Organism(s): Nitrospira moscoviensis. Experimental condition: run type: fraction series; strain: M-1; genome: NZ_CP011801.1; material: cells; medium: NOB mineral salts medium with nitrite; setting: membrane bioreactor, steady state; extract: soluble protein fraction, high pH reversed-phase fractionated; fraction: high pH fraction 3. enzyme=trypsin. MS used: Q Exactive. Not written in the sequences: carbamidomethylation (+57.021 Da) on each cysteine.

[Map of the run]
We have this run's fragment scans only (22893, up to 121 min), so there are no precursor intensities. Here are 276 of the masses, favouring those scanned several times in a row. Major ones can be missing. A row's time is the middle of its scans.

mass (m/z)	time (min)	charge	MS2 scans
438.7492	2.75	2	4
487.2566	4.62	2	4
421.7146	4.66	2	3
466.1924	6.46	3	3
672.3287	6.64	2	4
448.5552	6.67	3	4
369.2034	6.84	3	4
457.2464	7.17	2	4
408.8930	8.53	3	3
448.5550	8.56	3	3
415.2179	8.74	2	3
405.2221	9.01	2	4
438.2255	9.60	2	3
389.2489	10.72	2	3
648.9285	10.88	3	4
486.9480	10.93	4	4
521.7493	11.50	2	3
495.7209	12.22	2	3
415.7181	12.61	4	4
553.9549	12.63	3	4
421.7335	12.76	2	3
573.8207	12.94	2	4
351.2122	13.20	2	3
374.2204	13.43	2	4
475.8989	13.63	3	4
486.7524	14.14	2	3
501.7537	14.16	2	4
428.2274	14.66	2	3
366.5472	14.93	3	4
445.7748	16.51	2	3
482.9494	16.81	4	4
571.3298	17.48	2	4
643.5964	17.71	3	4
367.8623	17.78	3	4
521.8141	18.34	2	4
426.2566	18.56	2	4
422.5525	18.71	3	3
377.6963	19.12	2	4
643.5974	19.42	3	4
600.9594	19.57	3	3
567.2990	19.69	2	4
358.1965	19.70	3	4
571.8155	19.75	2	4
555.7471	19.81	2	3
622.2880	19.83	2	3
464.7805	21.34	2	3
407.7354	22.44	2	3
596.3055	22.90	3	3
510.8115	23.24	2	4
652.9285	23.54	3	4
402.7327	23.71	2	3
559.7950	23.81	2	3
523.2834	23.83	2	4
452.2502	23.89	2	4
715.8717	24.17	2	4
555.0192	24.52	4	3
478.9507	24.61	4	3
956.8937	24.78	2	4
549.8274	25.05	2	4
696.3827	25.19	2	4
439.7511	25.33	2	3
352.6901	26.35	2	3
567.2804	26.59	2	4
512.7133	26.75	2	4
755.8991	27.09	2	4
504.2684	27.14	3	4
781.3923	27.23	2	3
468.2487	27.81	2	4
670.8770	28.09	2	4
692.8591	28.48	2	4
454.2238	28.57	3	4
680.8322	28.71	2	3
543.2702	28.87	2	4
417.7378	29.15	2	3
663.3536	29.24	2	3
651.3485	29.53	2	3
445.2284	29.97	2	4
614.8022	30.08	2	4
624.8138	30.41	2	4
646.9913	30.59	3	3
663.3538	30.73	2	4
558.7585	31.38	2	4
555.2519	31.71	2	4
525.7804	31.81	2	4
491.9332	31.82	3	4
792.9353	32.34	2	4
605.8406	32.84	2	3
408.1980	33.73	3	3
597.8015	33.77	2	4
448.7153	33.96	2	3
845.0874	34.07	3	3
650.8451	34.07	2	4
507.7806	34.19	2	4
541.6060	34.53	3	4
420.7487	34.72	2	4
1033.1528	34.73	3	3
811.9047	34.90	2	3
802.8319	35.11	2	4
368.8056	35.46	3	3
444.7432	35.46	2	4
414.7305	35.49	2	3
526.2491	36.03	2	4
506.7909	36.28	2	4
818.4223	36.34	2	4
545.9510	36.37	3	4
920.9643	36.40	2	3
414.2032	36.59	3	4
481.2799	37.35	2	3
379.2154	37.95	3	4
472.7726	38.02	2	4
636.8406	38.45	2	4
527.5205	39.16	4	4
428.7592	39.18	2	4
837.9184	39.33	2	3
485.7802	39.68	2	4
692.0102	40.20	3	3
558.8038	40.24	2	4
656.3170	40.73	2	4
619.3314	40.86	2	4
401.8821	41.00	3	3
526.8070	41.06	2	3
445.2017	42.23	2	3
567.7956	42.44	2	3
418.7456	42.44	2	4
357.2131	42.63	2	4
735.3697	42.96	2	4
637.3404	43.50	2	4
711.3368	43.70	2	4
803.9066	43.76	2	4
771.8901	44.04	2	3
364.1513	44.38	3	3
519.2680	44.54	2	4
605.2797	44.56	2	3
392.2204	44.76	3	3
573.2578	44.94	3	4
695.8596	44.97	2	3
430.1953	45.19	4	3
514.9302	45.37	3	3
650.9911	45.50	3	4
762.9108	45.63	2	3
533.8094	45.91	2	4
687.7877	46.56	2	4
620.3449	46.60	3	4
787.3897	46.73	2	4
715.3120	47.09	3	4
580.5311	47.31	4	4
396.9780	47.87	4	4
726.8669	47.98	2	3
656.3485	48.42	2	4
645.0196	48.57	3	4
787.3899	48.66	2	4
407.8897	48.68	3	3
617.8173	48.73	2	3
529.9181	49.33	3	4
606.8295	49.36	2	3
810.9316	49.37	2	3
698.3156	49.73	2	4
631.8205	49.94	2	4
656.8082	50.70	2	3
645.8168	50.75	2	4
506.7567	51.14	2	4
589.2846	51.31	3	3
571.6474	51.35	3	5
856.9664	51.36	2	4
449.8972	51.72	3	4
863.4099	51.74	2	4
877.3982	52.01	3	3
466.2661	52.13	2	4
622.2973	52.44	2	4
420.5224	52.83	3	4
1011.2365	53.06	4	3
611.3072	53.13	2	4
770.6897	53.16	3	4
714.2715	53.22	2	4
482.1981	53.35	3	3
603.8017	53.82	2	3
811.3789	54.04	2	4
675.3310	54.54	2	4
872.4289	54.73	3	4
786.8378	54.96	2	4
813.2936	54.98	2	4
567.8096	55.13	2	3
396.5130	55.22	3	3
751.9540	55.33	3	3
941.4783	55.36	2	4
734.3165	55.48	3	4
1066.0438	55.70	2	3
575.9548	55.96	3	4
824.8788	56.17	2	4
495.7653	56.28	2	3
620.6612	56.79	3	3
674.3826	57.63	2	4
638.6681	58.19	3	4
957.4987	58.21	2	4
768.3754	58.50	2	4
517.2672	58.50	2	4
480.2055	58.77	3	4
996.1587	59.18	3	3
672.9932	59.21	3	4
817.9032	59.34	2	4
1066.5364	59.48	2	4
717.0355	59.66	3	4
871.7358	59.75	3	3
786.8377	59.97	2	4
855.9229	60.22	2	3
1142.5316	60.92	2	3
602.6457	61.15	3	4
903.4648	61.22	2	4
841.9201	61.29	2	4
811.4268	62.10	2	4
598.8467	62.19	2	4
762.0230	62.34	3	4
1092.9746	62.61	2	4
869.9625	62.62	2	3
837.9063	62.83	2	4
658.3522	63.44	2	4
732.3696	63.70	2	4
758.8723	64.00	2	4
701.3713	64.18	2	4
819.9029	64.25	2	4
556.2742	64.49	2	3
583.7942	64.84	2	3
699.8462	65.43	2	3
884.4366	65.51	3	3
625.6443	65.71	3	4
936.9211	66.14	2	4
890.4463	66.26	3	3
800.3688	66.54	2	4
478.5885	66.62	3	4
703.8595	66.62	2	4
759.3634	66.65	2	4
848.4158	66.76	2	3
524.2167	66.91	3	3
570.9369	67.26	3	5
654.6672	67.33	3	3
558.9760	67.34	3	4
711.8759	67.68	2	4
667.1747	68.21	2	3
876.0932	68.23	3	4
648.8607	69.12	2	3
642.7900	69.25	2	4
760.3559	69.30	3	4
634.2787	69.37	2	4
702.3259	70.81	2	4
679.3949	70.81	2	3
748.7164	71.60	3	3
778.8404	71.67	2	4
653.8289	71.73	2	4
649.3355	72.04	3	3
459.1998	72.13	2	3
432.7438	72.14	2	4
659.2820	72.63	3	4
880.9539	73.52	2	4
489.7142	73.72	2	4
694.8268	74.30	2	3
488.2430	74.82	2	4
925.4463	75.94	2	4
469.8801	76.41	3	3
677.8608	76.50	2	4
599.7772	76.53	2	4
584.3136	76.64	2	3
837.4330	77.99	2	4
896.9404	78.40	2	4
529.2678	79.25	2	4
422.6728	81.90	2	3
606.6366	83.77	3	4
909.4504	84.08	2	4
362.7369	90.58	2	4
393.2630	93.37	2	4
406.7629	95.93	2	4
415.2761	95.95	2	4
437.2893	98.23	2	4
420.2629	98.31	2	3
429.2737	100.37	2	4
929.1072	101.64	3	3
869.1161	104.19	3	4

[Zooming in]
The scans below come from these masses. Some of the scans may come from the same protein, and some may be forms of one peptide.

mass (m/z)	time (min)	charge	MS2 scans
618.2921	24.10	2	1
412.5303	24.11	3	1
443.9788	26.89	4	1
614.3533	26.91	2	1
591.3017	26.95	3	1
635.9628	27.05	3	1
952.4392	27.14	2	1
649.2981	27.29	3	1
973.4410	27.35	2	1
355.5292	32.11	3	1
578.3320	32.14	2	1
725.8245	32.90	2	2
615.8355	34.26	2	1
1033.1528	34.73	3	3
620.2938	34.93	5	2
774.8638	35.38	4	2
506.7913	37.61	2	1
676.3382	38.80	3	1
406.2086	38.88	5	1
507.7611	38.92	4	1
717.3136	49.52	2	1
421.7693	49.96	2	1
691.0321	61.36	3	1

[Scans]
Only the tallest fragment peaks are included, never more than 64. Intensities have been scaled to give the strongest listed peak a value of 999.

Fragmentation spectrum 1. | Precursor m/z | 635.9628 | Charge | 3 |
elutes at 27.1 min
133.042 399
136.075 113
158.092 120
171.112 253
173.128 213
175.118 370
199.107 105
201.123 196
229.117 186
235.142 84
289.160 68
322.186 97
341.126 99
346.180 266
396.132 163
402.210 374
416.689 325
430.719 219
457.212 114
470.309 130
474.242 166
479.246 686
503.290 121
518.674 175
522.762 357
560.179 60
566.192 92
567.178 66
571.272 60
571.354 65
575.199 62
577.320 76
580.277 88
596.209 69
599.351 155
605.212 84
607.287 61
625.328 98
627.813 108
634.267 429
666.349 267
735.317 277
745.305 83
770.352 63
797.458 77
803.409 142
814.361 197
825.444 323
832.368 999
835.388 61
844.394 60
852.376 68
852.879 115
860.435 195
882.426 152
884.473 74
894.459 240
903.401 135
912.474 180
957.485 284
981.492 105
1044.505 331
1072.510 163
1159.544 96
Fragment assignments: 175.118 is y1 +R, 289.160 is y3 +GG, 346.180 is y4 +G, 474.242 is y5 +Q, 634.267 is y6 +C, 735.317 is y7 +T, 832.368 is y8 +P, 416.689 is y8^2, 852.376 is y15^2, 201.123 is b2 +VT, 470.309 is b4 +LR, 599.351 is b5 +E, 825.444 is b7 +PE, 912.474 is b8 +S, 1072.510 is b9 +C, 158.092 is y1-17, 457.212 is y5-17, 814.361 is y8-18, 894.459 is b8-18, 173.128 is a2, 571.354 is a5, 1044.505 is a9, 171.112 is PT-28 internal, 199.107 is PT internal, 133.042 is imm(C(cam)), 852.879 is y15^2 M+1
Potential peptides:
1. VTLREPESCPTCQGGGR picked at isotope +2 (almost certain, 99%)
Protein: Chaperone protein DnaJ (dnaJ, A0A0K2GHP4)

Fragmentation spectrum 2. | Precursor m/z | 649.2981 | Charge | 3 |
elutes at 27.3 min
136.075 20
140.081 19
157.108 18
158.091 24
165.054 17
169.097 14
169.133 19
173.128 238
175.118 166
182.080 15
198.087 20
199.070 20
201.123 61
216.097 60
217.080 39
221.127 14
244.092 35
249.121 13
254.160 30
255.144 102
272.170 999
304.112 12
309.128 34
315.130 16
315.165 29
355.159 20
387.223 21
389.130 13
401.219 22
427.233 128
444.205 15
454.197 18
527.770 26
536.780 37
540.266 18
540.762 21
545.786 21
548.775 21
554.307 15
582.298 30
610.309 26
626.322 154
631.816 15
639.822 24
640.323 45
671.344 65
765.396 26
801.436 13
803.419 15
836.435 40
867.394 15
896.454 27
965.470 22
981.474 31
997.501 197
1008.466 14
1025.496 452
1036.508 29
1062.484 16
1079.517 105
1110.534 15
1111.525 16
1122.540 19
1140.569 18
Fragment assignments: 309.128 is b3 +NGH, 801.436 is b8, 401.219 is b8^2, 545.786 is b11^2 +STT, 216.097 is y2-18, 217.080 is y2-17, 304.112 is y3-17, 536.780 is b11-18^2, 610.309 is b12-18^2
Potential peptides:
1. NGHKPAPVSTTFTDGDSQS (about even, 60%)
Protein: Uncharacterized protein (NITMOv2_4574, A0A0K2GK18), if the peptide is right

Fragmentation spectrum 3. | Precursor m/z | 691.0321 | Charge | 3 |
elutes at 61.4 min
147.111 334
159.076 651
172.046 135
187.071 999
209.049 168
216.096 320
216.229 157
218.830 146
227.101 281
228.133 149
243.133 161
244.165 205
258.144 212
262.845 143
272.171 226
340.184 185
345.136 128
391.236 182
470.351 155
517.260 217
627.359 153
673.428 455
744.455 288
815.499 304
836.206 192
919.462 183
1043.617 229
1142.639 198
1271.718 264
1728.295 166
Fragment assignments: 147.111 is y1 +K, 673.428 is y6, 744.455 is y7 +A, 815.499 is y8 +A, 1043.617 is y10 +DL, 1271.718 is y12 +EV, 187.071 is b2 +DA, 627.359 is y12-18^2, 159.076 is a2, 258.144 is a3, 216.096 is SQ internal, 228.133 is AVG internal, 243.133 is IE internal
Potential peptides:
1. DAVGESQIEVDLAAPTTVKK (highly likely, 90%)
Protein: MoaD/ThiS family protein (NITMOv2_1868, A0A0K2GBG1)

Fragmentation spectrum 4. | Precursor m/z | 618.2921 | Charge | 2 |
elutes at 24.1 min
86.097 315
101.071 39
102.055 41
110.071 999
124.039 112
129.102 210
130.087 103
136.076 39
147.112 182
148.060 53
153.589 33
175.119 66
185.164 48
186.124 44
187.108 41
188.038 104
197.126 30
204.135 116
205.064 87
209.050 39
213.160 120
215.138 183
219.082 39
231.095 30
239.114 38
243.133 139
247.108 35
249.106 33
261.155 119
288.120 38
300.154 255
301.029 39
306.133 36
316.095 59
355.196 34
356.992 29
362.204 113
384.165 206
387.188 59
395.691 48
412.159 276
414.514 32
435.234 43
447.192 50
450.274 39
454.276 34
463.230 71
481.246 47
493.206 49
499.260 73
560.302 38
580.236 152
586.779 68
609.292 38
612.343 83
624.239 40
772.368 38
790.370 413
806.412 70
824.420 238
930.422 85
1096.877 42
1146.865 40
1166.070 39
Fragment assignments: 147.112 is y1 +K, 204.135 is y2 +G, 261.155 is y3 +G, 362.204 is y4 +T, 499.260 is y5 +H, 612.343 is y6 +L, 824.420 is y8 +PD, 481.246 is y9^2 +H, 412.159 is b3 +[-17.0265]-QYH, 624.239 is b5 +PD, 129.102 is y1-18, 130.087 is y1-17, 186.124 is y2-18, 187.108 is y2-17, 806.412 is y8-18, 247.108 is a2, 384.165 is a3, 609.292 is precursor-18^2, 239.114 is HT internal, 463.230 is HPDL internal, 86.097 is imm(L/I), 101.071 is imm(Q), 110.071 is imm(H), 136.076 is imm(Y)
Potential peptides:
1. [-17.0265]-QYHPDLHTGGK (almost certain, 99%)
Protein: Chaperone protein DnaJ (dnaJ, A0A0K2GHP4)
Probably co-isolated: LEGM[+15.9949]PLSCEGK (2+, m/z 618.78): 243.133 is b2, 300.154 is b3, 447.192 is b4, 493.206 is y4, 580.236 is y5, 790.370 is y7

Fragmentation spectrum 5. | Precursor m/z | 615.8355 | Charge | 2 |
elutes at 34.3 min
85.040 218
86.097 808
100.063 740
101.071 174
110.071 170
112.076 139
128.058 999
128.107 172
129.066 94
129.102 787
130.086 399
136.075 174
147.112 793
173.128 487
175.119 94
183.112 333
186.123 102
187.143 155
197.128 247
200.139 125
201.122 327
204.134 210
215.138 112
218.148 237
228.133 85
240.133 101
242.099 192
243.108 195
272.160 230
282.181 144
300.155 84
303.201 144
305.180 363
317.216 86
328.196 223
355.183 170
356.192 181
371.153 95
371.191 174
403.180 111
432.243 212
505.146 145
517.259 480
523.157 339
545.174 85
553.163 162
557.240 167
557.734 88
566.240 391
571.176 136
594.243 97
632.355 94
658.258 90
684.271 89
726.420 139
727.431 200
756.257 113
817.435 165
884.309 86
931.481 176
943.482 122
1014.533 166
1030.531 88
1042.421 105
Fragment assignments: 147.112 is y1 +K, 204.134 is y2 +G, 303.201 is y3 +V, 432.243 is y4 +E, 632.355 is y6 +TV, 817.435 is y8 +GQ, 931.481 is y9 +N, 201.122 is b2 +VT, 129.102 is y1-18, 130.086 is y1-17, 186.123 is y2-18, 183.112 is b2-18, 282.181 is b3-18, 173.128 is a2, 101.071 is imm(Q)
Potential peptides:
1. VTVNGQTVEVGK (almost certain, 99%)
Protein: Zinc metalloprotease (ecfE, A0A0K2GA62)

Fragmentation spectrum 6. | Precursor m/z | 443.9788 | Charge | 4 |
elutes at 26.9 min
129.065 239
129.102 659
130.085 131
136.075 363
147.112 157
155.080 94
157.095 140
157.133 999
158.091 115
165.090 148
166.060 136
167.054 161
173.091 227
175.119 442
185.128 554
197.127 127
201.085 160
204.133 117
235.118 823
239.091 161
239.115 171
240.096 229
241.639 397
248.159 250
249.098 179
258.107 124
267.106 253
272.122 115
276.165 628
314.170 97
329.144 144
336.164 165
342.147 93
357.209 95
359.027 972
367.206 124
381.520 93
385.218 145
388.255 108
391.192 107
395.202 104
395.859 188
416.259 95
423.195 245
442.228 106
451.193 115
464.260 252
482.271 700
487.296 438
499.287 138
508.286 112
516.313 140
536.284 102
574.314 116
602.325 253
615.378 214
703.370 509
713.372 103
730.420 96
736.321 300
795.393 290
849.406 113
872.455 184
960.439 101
Fragment assignments: 147.112 is y1 +K, 248.159 is y2 +T, 385.218 is y3 +H, 482.271 is y4 +P, 241.639 is y4^2, 795.393 is y7 +PTD, 185.128 is b2 +IA, 314.170 is b3 +E, 442.228 is b4 +Q, 129.102 is y1-18, 130.085 is y1-17, 367.206 is y3-18, 464.260 is y4-18, 157.133 is a2, 329.144 is AEQ internal, 336.164 is HPT internal, 423.195 is GVEH internal, 451.193 is HPTD internal
Potential peptides:
1. IAEQLGVEHPTDPHTK picked at isotope +1 (almost certain, 99%)
Protein: Tn7-like transposition protein A (NITMOv2_4280, A0A0K2GJ44)

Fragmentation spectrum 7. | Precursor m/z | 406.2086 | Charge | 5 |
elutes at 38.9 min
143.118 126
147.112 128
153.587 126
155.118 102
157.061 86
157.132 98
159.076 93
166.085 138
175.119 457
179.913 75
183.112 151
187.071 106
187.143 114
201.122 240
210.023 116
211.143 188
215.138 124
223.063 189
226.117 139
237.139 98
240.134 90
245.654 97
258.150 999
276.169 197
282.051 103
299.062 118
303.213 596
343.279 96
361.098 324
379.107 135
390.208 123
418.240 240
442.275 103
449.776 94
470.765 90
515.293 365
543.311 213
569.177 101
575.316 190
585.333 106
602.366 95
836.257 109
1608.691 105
Fragment assignments: 175.119 is y1 +R, 303.213 is y2 +K, 418.240 is y3 +D, 515.293 is y4 +P, 258.150 is y4^2, 276.169 is b2 +FK
Potential peptides:
1. FKELNEAHEVLSDPDKR (highly likely, 90%)
Protein: Chaperone protein DnaJ (dnaJ, A0A0K2GHP4)

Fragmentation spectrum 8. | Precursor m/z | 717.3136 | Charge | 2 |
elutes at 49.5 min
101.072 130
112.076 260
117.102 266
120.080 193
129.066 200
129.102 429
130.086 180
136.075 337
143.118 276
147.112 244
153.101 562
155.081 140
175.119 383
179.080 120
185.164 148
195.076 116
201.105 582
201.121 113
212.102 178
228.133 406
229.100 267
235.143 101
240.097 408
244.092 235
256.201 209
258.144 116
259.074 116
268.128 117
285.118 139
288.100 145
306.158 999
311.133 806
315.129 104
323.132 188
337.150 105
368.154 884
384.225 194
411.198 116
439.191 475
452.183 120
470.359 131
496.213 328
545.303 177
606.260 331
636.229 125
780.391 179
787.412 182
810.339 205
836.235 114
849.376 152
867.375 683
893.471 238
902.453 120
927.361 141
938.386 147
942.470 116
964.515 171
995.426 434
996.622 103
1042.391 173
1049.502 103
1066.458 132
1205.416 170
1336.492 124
Fragment assignments: 175.119 is y1 +R, 306.158 is y2 +M, 606.260 is y6, 867.375 is y9 +GGF, 995.426 is y11 +GA, 1066.458 is y12 +A, 240.097 is b2 +[-17.0265]-QQ, 311.133 is b3 +A, 368.154 is b4 +G, 439.191 is b5 +A, 496.213 is b6 +G, 810.339 is b10-18, 212.102 is a2, 411.198 is a5, 129.066 is AG internal, 244.092 is GAD internal, 101.072 is imm(Q), 120.080 is imm(F)
Potential peptides:
1. [-17.0265]-QQAGAGAGGFGGADMR (almost certain, 99%)
Protein: Chaperone protein DnaJ (dnaJ, A0A0K2GHP4)

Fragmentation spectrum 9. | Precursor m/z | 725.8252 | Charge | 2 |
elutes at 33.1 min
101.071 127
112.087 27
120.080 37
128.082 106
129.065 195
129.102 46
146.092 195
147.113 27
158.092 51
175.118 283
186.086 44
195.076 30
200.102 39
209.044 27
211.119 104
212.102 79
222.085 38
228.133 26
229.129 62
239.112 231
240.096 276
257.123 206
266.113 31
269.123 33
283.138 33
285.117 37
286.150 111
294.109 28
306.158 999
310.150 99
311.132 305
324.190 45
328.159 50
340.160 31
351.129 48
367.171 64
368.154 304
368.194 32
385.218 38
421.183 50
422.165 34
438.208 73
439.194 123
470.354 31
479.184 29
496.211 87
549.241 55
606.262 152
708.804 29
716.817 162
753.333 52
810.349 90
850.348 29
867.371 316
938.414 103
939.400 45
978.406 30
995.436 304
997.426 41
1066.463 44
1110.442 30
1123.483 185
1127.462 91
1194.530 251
Relative to scan 8, the neutral mass is about 17.02 Da heavier. Recurring here: that scan's y1, y2, y6, y9, y11 and y12. Shifted by that mass: scan 8's b2 to 257.123, b3 to 328.159.
Fragment assignments: 175.118 is y1 +R, 306.158 is y2 +M, 421.183 is y3 +D, 549.241 is y5 +GA, 606.262 is y6 +G, 753.333 is y7 +F, 810.349 is y8 +G, 867.371 is y9 +G, 938.414 is y10 +A, 995.436 is y11 +G, 1066.463 is y12 +A, 1123.483 is y13 +G, 1194.530 is y14 +A, 257.123 is b2 +QQ, 328.159 is b3 +A, 158.092 is y1-17, 850.348 is y9-17, 978.406 is y11-17, 239.112 is b2-18, 240.096 is b2-17, 310.150 is b3-18, 311.132 is b3-17, 367.171 is b4-18, 368.154 is b4-17, 438.208 is b5-18, 439.194 is b5-17, 496.211 is b6-17, 101.071 is a1, 229.129 is a2, 716.817 is precursor-18^2, 129.065 is AG internal, 186.086 is GAG internal, 200.102 is QA internal, 112.087 is imm(R-17), 120.080 is imm(F)
Potential peptides:
1. QQAGAGAGGFGGADMR (almost certain, 99%)
Protein: Chaperone protein DnaJ (dnaJ, A0A0K2GHP4)

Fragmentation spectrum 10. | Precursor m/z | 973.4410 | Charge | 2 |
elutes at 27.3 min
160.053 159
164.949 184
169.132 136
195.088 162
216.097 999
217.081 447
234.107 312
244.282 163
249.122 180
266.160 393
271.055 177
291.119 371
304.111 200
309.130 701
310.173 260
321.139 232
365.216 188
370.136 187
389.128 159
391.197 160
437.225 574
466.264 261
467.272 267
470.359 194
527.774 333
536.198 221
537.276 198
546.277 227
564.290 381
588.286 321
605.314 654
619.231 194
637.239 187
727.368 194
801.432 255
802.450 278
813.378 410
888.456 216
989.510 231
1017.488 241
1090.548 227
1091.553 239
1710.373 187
Fragment assignments: 234.107 is y2 +QS, 321.139 is y3 +S, 309.130 is b3 +NGH, 437.225 is b4 +K, 605.314 is b6 +PA, 801.432 is b8 +PV, 888.456 is b9 +S, 989.510 is b10 +T, 1090.548 is b11 +T, 727.368 is b14^2 +FTD, 813.378 is b16^2 +GD, 216.097 is y2-18, 217.081 is y2-17, 304.111 is y3-17, 291.119 is b3-18, 588.286 is b6-17, 537.276 is b11-17^2, 195.088 is GH internal, 249.122 is TF internal, 266.160 is HK internal, 365.216 is PAPV internal, 389.128 is TDGD internal, 1091.553 is b11 M+1
Potential peptides:
1. NGHKPAPVSTTFTDGDSQS (almost certain, 99%)
Protein: Uncharacterized protein (NITMOv2_4574, A0A0K2GK18)

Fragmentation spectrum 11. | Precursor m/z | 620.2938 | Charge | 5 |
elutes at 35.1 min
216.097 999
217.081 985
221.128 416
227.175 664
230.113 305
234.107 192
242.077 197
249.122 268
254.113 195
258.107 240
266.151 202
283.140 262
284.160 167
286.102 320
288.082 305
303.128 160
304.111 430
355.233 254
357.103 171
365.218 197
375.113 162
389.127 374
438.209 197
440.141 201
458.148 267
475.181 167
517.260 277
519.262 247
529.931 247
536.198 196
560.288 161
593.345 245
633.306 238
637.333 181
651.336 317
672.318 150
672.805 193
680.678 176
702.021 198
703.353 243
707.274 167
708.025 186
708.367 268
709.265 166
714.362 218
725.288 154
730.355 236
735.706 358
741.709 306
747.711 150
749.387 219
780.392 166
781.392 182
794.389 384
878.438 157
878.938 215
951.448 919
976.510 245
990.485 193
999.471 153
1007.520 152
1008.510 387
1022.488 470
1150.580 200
Fragment assignments: 234.107 is y2 +QS, 709.265 is y7, 227.175 is b2 +LI, 355.233 is b3 +Q, 749.387 is b7, 951.448 is b9 +SD, 1022.488 is b10 +A, 1150.580 is b11 +K, 633.306 is b12^2 +N[+0.9840], 794.389 is b15^2 +GHK, 529.931 is b15^3, 878.438 is b17^2 +PA, 651.336 is b19^3 +PV, 747.711 is b22^3 +STT, 216.097 is y2-18, 217.081 is y2-17, 303.128 is y3-18, 304.111 is y3-17, 475.181 is y5-18, 221.128 is TF-28 internal, 230.113 is QE-28 internal, 249.122 is TF internal, 258.107 is QE internal, 266.151 is PAP internal, 284.160 is PVS internal, 288.082 is DGD internal, 365.218 is PAPV internal, 375.113 is DGDS internal, 389.127 is TDGD internal, 438.209 is KN[+0.9840]GH internal, 878.938 is b17^2 M+1
Potential peptides:
1. LIQEHGASDAKN[+0.9840]GHKPAPVSTTFTDGDSQS picked at isotope +1 (highly likely, 90%)
Protein: Uncharacterized protein (NITMOv2_4574, A0A0K2GK18)

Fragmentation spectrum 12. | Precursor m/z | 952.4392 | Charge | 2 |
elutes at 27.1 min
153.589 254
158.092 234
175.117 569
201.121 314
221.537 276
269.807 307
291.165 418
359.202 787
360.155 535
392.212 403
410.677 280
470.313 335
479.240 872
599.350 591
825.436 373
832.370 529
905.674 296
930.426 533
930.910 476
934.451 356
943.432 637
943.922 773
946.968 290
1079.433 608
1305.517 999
Fragment assignments: 175.117 is y1 +R, 832.370 is y8, 1079.433 is y10 +SC, 1305.517 is y12 +PE, 201.121 is b2 +VT, 470.313 is b4 +LR, 599.350 is b5 +E, 825.436 is b7 +PE, 158.092 is y1-17, 943.432 is precursor-18^2, 943.922 is precursor-17^2
Potential peptides:
1. VTLREPESCPTCQGGGR (highly likely, 90%)
Protein: Chaperone protein DnaJ (dnaJ, A0A0K2GHP4)

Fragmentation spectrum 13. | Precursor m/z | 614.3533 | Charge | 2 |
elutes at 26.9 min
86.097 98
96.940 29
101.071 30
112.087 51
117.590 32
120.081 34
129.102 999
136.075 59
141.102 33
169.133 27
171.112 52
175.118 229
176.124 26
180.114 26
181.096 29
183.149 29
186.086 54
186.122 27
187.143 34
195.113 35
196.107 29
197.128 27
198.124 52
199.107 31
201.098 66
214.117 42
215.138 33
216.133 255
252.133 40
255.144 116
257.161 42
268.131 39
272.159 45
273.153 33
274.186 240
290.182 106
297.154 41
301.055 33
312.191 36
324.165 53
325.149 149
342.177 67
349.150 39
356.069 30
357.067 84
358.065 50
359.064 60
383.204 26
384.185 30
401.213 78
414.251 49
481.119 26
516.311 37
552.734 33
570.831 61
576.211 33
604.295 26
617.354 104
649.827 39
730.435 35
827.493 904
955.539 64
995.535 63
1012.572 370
Fragment assignments: 175.118 is y1 +R, 274.186 is y2 +V, 516.311 is y4 +LE, 617.354 is y5 +T, 730.435 is y6 +I, 827.493 is y7 +P, 414.251 is y7^2, 955.539 is y8 +Q, 1012.572 is y9 +G, 570.831 is y10^2 +K, 216.133 is b2 +SK, 273.153 is b3 +G, 401.213 is b4 +Q, 257.161 is y2-17, 995.535 is y9-17, 198.124 is b2-18, 199.107 is b2-17, 255.144 is b3-18, 383.204 is b4-18, 384.185 is b4-17, 186.086 is GQ internal, 186.122 is KG internal, 187.143 is IT-28 internal, 197.128 is IT-18 internal, 215.138 is IT internal, 312.191 is PIT internal, 86.097 is imm(L/I), 101.071 is imm(Q), 112.087 is imm(R-17), 176.124 is y1 M+1
Potential peptides:
1. SKGQPITLEVR (almost certain, 99%)
Protein: Zinc metalloprotease (ecfE, A0A0K2GA62)

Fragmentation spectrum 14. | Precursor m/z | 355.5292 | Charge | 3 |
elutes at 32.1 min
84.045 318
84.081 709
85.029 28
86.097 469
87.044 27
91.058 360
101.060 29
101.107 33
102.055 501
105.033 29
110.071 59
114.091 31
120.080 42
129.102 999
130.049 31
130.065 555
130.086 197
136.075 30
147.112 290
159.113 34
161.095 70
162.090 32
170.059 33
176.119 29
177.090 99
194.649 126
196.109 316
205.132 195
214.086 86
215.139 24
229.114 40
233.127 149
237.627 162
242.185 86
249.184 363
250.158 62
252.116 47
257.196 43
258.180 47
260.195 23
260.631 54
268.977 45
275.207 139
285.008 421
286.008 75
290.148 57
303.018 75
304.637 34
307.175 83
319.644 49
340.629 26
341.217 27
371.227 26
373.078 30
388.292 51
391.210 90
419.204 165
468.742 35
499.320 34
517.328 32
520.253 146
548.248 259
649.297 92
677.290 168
Fragment assignments: 147.112 is y1 +K, 275.207 is y2 +K, 388.292 is y3 +L, 194.649 is y3^2, 517.328 is y4 +E, 419.204 is b3 +RVM[+31.9898], 548.248 is b4 +E, 677.290 is b5 +E, 129.102 is y1-18, 130.086 is y1-17, 257.196 is y2-18, 258.180 is y2-17, 499.320 is y4-18, 120.080 is b2-17^2, 391.210 is a3, 520.253 is a4, 649.297 is a5, 371.227 is ELK internal, 84.045 is imm(E-18), 84.081 is imm(K-17), 86.097 is imm(L/I), 101.107 is imm(K), 102.055 is imm(E)
Potential peptides:
1. RVM[+31.9898]EELKK (highly likely, 85%)
Protein: Putative Peptidylprolyl isomerase (NITMOv2_4629, A0A0K2GJ80)

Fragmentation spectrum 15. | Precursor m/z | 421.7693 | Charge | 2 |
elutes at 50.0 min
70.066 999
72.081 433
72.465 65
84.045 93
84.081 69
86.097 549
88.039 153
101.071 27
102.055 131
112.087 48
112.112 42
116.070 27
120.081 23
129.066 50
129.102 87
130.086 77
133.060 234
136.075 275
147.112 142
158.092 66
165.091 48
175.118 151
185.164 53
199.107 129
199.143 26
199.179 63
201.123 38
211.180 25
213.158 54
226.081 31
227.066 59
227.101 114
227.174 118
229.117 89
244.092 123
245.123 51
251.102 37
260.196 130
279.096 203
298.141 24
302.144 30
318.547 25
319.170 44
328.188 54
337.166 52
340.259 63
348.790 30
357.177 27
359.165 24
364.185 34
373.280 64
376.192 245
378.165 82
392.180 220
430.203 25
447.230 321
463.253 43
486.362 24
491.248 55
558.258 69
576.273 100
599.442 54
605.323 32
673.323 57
Fragment assignments: 147.112 is y1 +K, 260.196 is y2 +L, 373.280 is y3 +L, 486.362 is y4 +I, 599.442 is y5 +L, 244.092 is b2 +DQ, 357.177 is b3 +L, 129.102 is y1-18, 130.086 is y1-17, 226.081 is b2-18, 227.066 is b2-17, 88.039 is a1, 340.259 is LIL internal, 84.045 is imm(Q-17), 84.081 is imm(K-17), 86.097 is imm(L/I), 101.071 is imm(Q)
Potential peptides:
1. DQLILLK (almost certain, 99%)
Protein: Putative Peptidylprolyl isomerase (NITMOv2_4629, A0A0K2GJ80)
Probably co-isolated: YDLVVPEAGGSR (3+, m/z 421.55): 175.118 is y1, 279.096 is b2, 319.170 is y3, 376.192 is y4, 392.180 is b3, 447.230 is y5, 491.248 is b4, 576.273 is y6, 673.323 is y7

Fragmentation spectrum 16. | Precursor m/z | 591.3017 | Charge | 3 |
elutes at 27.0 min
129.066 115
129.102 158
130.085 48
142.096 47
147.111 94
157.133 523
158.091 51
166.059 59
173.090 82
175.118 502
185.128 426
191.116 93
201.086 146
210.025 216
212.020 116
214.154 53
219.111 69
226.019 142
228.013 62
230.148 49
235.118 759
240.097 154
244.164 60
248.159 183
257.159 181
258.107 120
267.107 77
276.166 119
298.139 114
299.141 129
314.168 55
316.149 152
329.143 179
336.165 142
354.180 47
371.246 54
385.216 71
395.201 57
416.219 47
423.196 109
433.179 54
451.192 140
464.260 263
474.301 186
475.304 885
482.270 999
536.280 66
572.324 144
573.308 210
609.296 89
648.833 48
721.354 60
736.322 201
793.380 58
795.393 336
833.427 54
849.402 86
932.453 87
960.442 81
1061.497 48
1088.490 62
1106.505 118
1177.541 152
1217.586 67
Fragment assignments: 147.111 is y1 +K, 248.159 is y2 +T, 385.216 is y3 +H, 482.270 is y4 +P, 795.393 is y7 +PTD, 932.453 is y8 +H, 1061.497 is y9 +E, 1217.586 is y11 +GV, 609.296 is y11^2, 185.128 is b2 +IA, 314.168 is b3 +E, 129.102 is y1-18, 130.085 is y1-17, 230.148 is y2-18, 464.260 is y4-18, 721.354 is y13-17^2, 157.133 is a2, 329.143 is AEQ internal, 336.165 is HPT internal, 423.196 is GVEH internal, 451.192 is HPTD internal
Potential peptides:
1. IAEQLGVEHPTDPHTK (almost certain, 99%)
Protein: Tn7-like transposition protein A (NITMOv2_4280, A0A0K2GJ44)

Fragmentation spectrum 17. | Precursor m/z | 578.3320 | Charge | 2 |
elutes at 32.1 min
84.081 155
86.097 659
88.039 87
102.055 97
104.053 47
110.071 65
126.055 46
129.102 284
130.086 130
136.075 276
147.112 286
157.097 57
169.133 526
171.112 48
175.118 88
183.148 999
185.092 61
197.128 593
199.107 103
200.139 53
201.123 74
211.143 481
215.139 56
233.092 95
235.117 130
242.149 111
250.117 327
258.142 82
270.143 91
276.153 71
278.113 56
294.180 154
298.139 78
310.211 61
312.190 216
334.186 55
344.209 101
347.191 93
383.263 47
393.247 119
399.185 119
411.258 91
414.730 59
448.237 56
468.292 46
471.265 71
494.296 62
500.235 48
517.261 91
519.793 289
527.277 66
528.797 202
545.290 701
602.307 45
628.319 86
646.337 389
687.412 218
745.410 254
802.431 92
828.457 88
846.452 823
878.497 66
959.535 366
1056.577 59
Fragment assignments: 147.112 is y1 +K, 276.153 is y2 +E, 347.191 is y3 +A, 448.237 is y4 +T, 545.290 is y5 +P, 646.337 is y6 +T, 745.410 is y7 +V, 846.452 is y8 +T, 959.535 is y9 +L, 528.797 is y10^2 +P, 197.128 is b2 +VP, 310.211 is b3 +L, 411.258 is b4 +T, 129.102 is y1-18, 130.086 is y1-17, 258.142 is y2-18, 527.277 is y5-18, 471.265 is y9-18^2, 519.793 is y10-18^2, 393.247 is b4-18, 169.133 is a2, 383.263 is a4, 171.112 is TP-28 internal, 183.148 is PL-28 internal, 199.107 is TP internal, 201.123 is TV internal, 211.143 is PL internal, 215.139 is LT internal, 270.143 is PTA internal, 294.180 is PLT-18 internal, 312.190 is PLT internal, 399.185 is PTAE internal, 84.081 is imm(K-17), 86.097 is imm(L/I), 102.055 is imm(E)
Potential peptides:
1. VPLTVTPTAEK (almost certain, 99%)
Protein: Zinc metalloprotease (ecfE, A0A0K2GA62)

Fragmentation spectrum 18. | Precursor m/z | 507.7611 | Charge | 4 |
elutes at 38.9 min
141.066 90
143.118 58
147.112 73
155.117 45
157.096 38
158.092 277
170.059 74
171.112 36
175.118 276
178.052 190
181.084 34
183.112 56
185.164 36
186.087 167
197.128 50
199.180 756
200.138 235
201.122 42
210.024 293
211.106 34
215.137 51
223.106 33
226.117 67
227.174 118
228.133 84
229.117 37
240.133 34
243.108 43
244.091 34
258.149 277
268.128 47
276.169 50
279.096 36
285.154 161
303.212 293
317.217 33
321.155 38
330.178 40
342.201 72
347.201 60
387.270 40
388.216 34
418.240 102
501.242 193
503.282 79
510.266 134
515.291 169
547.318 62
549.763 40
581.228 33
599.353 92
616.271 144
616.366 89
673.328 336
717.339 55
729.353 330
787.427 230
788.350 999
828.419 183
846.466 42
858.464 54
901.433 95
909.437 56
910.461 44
Fragment assignments: 175.118 is y1 +R, 303.212 is y2 +K, 418.240 is y3 +D, 515.291 is y4 +P, 258.149 is y4^2, 276.169 is b2 +FK, 549.763 is b9^2, 158.092 is y1-17
Potential peptides:
1. FKELNEAHEVLSDPDKR picked at isotope +1 (highly likely, 85%)
Protein: Chaperone protein DnaJ (dnaJ, A0A0K2GHP4)

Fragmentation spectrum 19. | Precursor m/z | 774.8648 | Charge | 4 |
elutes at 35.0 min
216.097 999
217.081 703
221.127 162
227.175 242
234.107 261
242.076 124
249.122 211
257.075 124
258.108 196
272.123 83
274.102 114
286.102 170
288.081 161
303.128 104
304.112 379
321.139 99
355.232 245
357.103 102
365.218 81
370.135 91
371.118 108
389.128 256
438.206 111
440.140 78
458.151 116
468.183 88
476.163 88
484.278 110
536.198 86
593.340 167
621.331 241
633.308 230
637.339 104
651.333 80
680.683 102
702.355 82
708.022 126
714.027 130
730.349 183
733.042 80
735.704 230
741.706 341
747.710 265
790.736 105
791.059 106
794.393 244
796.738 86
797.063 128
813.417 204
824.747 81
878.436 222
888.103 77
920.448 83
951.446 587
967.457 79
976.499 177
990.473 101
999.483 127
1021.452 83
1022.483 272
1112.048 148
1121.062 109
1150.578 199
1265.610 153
Fragment assignments: 234.107 is y2 +QS, 321.139 is y3 +S, 227.175 is b2 +LI, 355.232 is b3 +Q, 484.278 is b4 +E, 621.331 is b5 +H, 951.446 is b9, 1022.483 is b10 +A, 1150.578 is b11 +K, 1265.610 is b12 +N[+0.9840], 633.308 is b12^2, 730.349 is b14^2 +GH, 794.393 is b15^2 +K, 878.436 is b17^2 +PA, 976.499 is b19^2 +PV, 651.333 is b19^3, 714.027 is b21^3 +ST, 1121.062 is b22^2 +T, 747.710 is b22^3, 796.738 is b23^3 +F, 216.097 is y2-18, 217.081 is y2-17, 303.128 is y3-18, 304.112 is y3-17, 476.163 is y5-17, 1112.048 is b22-18^2, 593.340 is a5, 221.127 is TF-28 internal, 249.122 is TF internal, 258.108 is QE internal, 274.102 is ASD internal, 288.081 is DGD internal, 365.218 is PAPV internal, 389.128 is TDGD internal, 438.206 is KN[+0.9840]GH internal
Potential peptides:
1. LIQEHGASDAKN[+0.9840]GHKPAPVSTTFTDGDSQS (highly likely, 95%)
Protein: Uncharacterized protein (NITMOv2_4574, A0A0K2GK18)

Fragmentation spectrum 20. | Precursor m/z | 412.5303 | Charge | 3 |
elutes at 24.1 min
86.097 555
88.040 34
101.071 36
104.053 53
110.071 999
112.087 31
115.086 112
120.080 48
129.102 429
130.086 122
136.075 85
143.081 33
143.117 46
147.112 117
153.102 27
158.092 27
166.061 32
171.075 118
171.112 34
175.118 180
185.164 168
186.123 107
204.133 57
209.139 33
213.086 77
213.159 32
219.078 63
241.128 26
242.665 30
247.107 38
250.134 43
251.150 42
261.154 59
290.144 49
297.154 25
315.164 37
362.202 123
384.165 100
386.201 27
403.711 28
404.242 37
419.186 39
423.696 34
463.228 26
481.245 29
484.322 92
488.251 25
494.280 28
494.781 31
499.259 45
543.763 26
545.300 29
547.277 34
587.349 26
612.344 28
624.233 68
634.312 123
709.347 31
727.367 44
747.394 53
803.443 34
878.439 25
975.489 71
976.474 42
Same neutral mass as scan 4, at another charge and at about the same time. Recurring here: that scan's b5, y1, y2, y3, y4, y5, y6 and y9^2.
Fragment assignments: 147.112 is y1 +K, 204.133 is y2 +G, 261.154 is y3 +G, 362.202 is y4 +T, 499.259 is y5 +H, 250.134 is y5^2, 612.344 is y6 +L, 727.367 is y7 +D, 481.245 is y9^2 +HP, 624.233 is b5, 129.102 is y1-18, 130.086 is y1-17, 186.123 is y2-18, 241.128 is y5-18^2, 403.711 is y8-18^2, 247.107 is a2, 384.165 is a3, 213.086 is PD internal, 251.150 is LH internal, 463.228 is HPDL internal, 86.097 is imm(L/I), 88.040 is imm(D), 101.071 is imm(Q), 110.071 is imm(H), 136.075 is imm(Y)
Potential peptides:
1. [-17.0265]-QYHPDLHTGGK (almost certain, 99%)
Protein: Chaperone protein DnaJ (dnaJ, A0A0K2GHP4)
Probably co-isolated: LVAAGKEPMLSKEDR (4+, m/z 411.72): 175.118 is y1, 213.159 is b2, 290.144 is y2, 419.186 is y3, 547.277 is y4, 634.312 is y5, 747.394 is y6, 878.439 is y7, 975.489 is y8

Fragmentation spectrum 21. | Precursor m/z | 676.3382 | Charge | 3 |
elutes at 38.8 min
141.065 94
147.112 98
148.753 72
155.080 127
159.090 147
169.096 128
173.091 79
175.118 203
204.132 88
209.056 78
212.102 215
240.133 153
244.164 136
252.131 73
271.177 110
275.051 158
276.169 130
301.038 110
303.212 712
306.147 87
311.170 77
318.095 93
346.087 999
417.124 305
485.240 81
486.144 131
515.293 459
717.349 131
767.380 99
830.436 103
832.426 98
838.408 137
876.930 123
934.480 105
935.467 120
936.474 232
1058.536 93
Same neutral mass as scan 7, in a different charge state and at about the same time. The peaks in common include scan 7's b2, y1, y2 and y4.
Fragment assignments: 175.118 is y1 +R, 303.212 is y2 +K, 515.293 is y4 +PD, 717.349 is y6 +SD, 830.436 is y7 +L, 1058.536 is y9 +EV, 276.169 is b2 +FK, 832.426 is b7, 485.240 is b8^2 +H
Potential peptides:
1. FKELNEAHEVLSDPDKR (highly likely, 90%)
Protein: Chaperone protein DnaJ (dnaJ, A0A0K2GHP4)

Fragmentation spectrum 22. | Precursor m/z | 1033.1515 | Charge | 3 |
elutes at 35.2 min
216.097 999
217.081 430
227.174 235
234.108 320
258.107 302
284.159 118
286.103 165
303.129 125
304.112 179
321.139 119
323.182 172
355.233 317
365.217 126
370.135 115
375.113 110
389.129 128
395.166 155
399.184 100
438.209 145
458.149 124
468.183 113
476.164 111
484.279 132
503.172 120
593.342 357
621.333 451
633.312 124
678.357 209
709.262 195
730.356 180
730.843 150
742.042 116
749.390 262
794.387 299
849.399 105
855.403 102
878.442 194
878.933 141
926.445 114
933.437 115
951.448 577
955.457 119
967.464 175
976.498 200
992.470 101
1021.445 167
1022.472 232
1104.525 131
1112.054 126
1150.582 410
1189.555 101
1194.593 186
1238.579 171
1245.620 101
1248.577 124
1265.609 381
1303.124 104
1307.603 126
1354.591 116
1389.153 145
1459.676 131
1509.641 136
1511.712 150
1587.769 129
Fragment assignments: 234.108 is y2 +QS, 321.139 is y3 +S, 709.262 is y7, 1509.641 is y15, 1238.579 is y25^2, 227.174 is b2 +LI, 355.233 is b3 +Q, 484.279 is b4 +E, 621.333 is b5 +H, 678.357 is b6 +G, 749.390 is b7 +A, 951.448 is b9 +SD, 1022.472 is b10 +A, 1150.582 is b11 +K, 1265.609 is b12 +N[+0.9840], 633.312 is b12^2, 1459.676 is b14 +GH, 730.356 is b14^2, 1587.769 is b15 +K, 794.387 is b15^2, 878.442 is b17^2 +PA, 976.498 is b19^2 +PV, 1194.593 is b23^2, 216.097 is y2-18, 217.081 is y2-17, 303.129 is y3-18, 304.112 is y3-17, 476.164 is y5-17, 933.437 is b9-18, 1248.577 is b12-17, 1112.054 is b22-18^2, 593.342 is a5, 258.107 is QE internal, 284.159 is PVS internal, 323.182 is GHK internal, 365.217 is PAPV internal, 375.113 is DGDS internal, 389.129 is TDGD internal, 395.166 is QEH internal, 438.209 is KN[+0.9840]GH internal
Potential peptides:
1. LIQEHGASDAKN[+0.9840]GHKPAPVSTTFTDGDSQS picked at isotope +1 (highly likely, 90%)
Protein: Uncharacterized protein (NITMOv2_4574, A0A0K2GK18)

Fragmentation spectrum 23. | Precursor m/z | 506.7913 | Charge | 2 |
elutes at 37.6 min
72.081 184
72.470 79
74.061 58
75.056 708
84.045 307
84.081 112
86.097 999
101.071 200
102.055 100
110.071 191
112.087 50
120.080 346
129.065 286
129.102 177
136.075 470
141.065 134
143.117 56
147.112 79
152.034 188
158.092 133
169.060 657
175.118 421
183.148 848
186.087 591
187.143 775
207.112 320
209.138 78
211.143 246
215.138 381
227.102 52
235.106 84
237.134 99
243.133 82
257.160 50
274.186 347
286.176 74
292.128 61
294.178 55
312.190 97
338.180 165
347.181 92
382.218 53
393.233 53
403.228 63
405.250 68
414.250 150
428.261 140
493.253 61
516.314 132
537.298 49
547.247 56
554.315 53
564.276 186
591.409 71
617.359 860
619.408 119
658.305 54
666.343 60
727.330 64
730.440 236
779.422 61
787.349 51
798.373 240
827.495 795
Relative to scan 13, the neutral mass is about 215.12 Da lighter. Recurring here: that scan's y1, y2, y4, y5, y6, y7 and y7^2. Shifted by that mass: that scan's b4 to 186.087 (b2 here).
Fragment assignments: 175.118 is y1 +R, 274.186 is y2 +V, 403.228 is y3 +E, 516.314 is y4 +L, 617.359 is y5 +T, 730.440 is y6 +I, 827.495 is y7 +P, 414.250 is y7^2, 186.087 is b2 +GQ, 257.160 is y2-17, 405.250 is y7-18^2, 169.060 is b2-17, 158.092 is a2, 183.148 is PI-28 internal, 187.143 is IT-28 internal, 211.143 is PI internal, 215.138 is IT internal, 243.133 is LE internal, 294.178 is PIT-18 internal, 312.190 is PIT internal, 554.315 is PITLE internal, 72.081 is imm(V), 74.061 is imm(T), 84.045 is imm(E-18), 86.097 is imm(L/I), 101.071 is imm(Q), 102.055 is imm(E), 112.087 is imm(R-17)
Potential peptides:
1. GQPITLEVR (almost certain, 99%)
Protein: Zinc metalloprotease (ecfE, A0A0K2GA62)

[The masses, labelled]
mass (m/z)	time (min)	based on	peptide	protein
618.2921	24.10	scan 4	[-17.0265]-QYHPDLHTGGK	dnaJ
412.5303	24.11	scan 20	[-17.0265]-QYHPDLHTGGK	dnaJ
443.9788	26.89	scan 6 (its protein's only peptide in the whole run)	IAEQLGVEHPTDPHTK picked at isotope +1	Tn7-like transposition protein A (A0A0K2GJ44) (rests on one peptide)
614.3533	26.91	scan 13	SKGQPITLEVR	ecfE
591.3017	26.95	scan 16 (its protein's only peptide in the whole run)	IAEQLGVEHPTDPHTK	Tn7-like transposition protein A (A0A0K2GJ44) (rests on one peptide)
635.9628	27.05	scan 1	VTLREPESCPTCQGGGR picked at isotope +2	dnaJ
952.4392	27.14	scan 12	VTLREPESCPTCQGGGR	dnaJ
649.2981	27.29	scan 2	NGHKPAPVSTTFTDGDSQS (uncertain)	Uncharacterized protein (A0A0K2GK18), if the peptide is right
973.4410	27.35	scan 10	NGHKPAPVSTTFTDGDSQS	Uncharacterized protein (A0A0K2GK18)
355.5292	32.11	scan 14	RVM[+31.9898]EELKK	Putative Peptidylprolyl isomerase (A0A0K2GJ80)
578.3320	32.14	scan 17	VPLTVTPTAEK	ecfE
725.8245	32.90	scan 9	QQAGAGAGGFGGADMR	dnaJ
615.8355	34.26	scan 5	VTVNGQTVEVGK	ecfE
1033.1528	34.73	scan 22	LIQEHGASDAKN[+0.9840]GHKPAPVSTTFTDGDSQS picked at isotope +1	Uncharacterized protein (A0A0K2GK18)
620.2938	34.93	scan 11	LIQEHGASDAKN[+0.9840]GHKPAPVSTTFTDGDSQS picked at isotope +1	Uncharacterized protein (A0A0K2GK18)
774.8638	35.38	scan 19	LIQEHGASDAKN[+0.9840]GHKPAPVSTTFTDGDSQS	Uncharacterized protein (A0A0K2GK18)
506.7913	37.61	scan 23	GQPITLEVR	ecfE
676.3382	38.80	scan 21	FKELNEAHEVLSDPDKR	dnaJ
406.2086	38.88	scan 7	FKELNEAHEVLSDPDKR	dnaJ
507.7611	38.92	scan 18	FKELNEAHEVLSDPDKR picked at isotope +1	dnaJ
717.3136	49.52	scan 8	[-17.0265]-QQAGAGAGGFGGADMR	dnaJ
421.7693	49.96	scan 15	DQLILLK	Putative Peptidylprolyl isomerase (A0A0K2GJ80)
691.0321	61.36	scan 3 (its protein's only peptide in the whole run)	DAVGESQIEVDLAAPTTVKK	MoaD/ThiS family protein (A0A0K2GBG1) (rests on one peptide)

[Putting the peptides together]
- Scans 1, 4, 7, 8, 9, 12, 18, 20 and 21: 4 peptides of Chaperone protein DnaJ (dnaJ, A0A0K2GHP4). These scans cover residues 33-43, 51-67, 88-103 and 158-174 of its 345 residues.
- Scans 5, 13, 17 and 23: 4 peptides of Zinc metalloprotease (ecfE, A0A0K2GA62). These scans cover residues 190-200 and 295-317 of its 463 residues.
- Scans 10, 11, 19 and 22: 2 peptides of Uncharacterized protein (NITMOv2_4574, A0A0K2GK18). These scans cover residues 216-245 of its 245 residues. Scan 2 may belong here too.
- Scans 14 and 15: 2 peptides of Putative Peptidylprolyl isomerase (NITMOv2_4629, A0A0K2GJ80). These scans cover residues 144-150 and 208-215 of its 325 residues.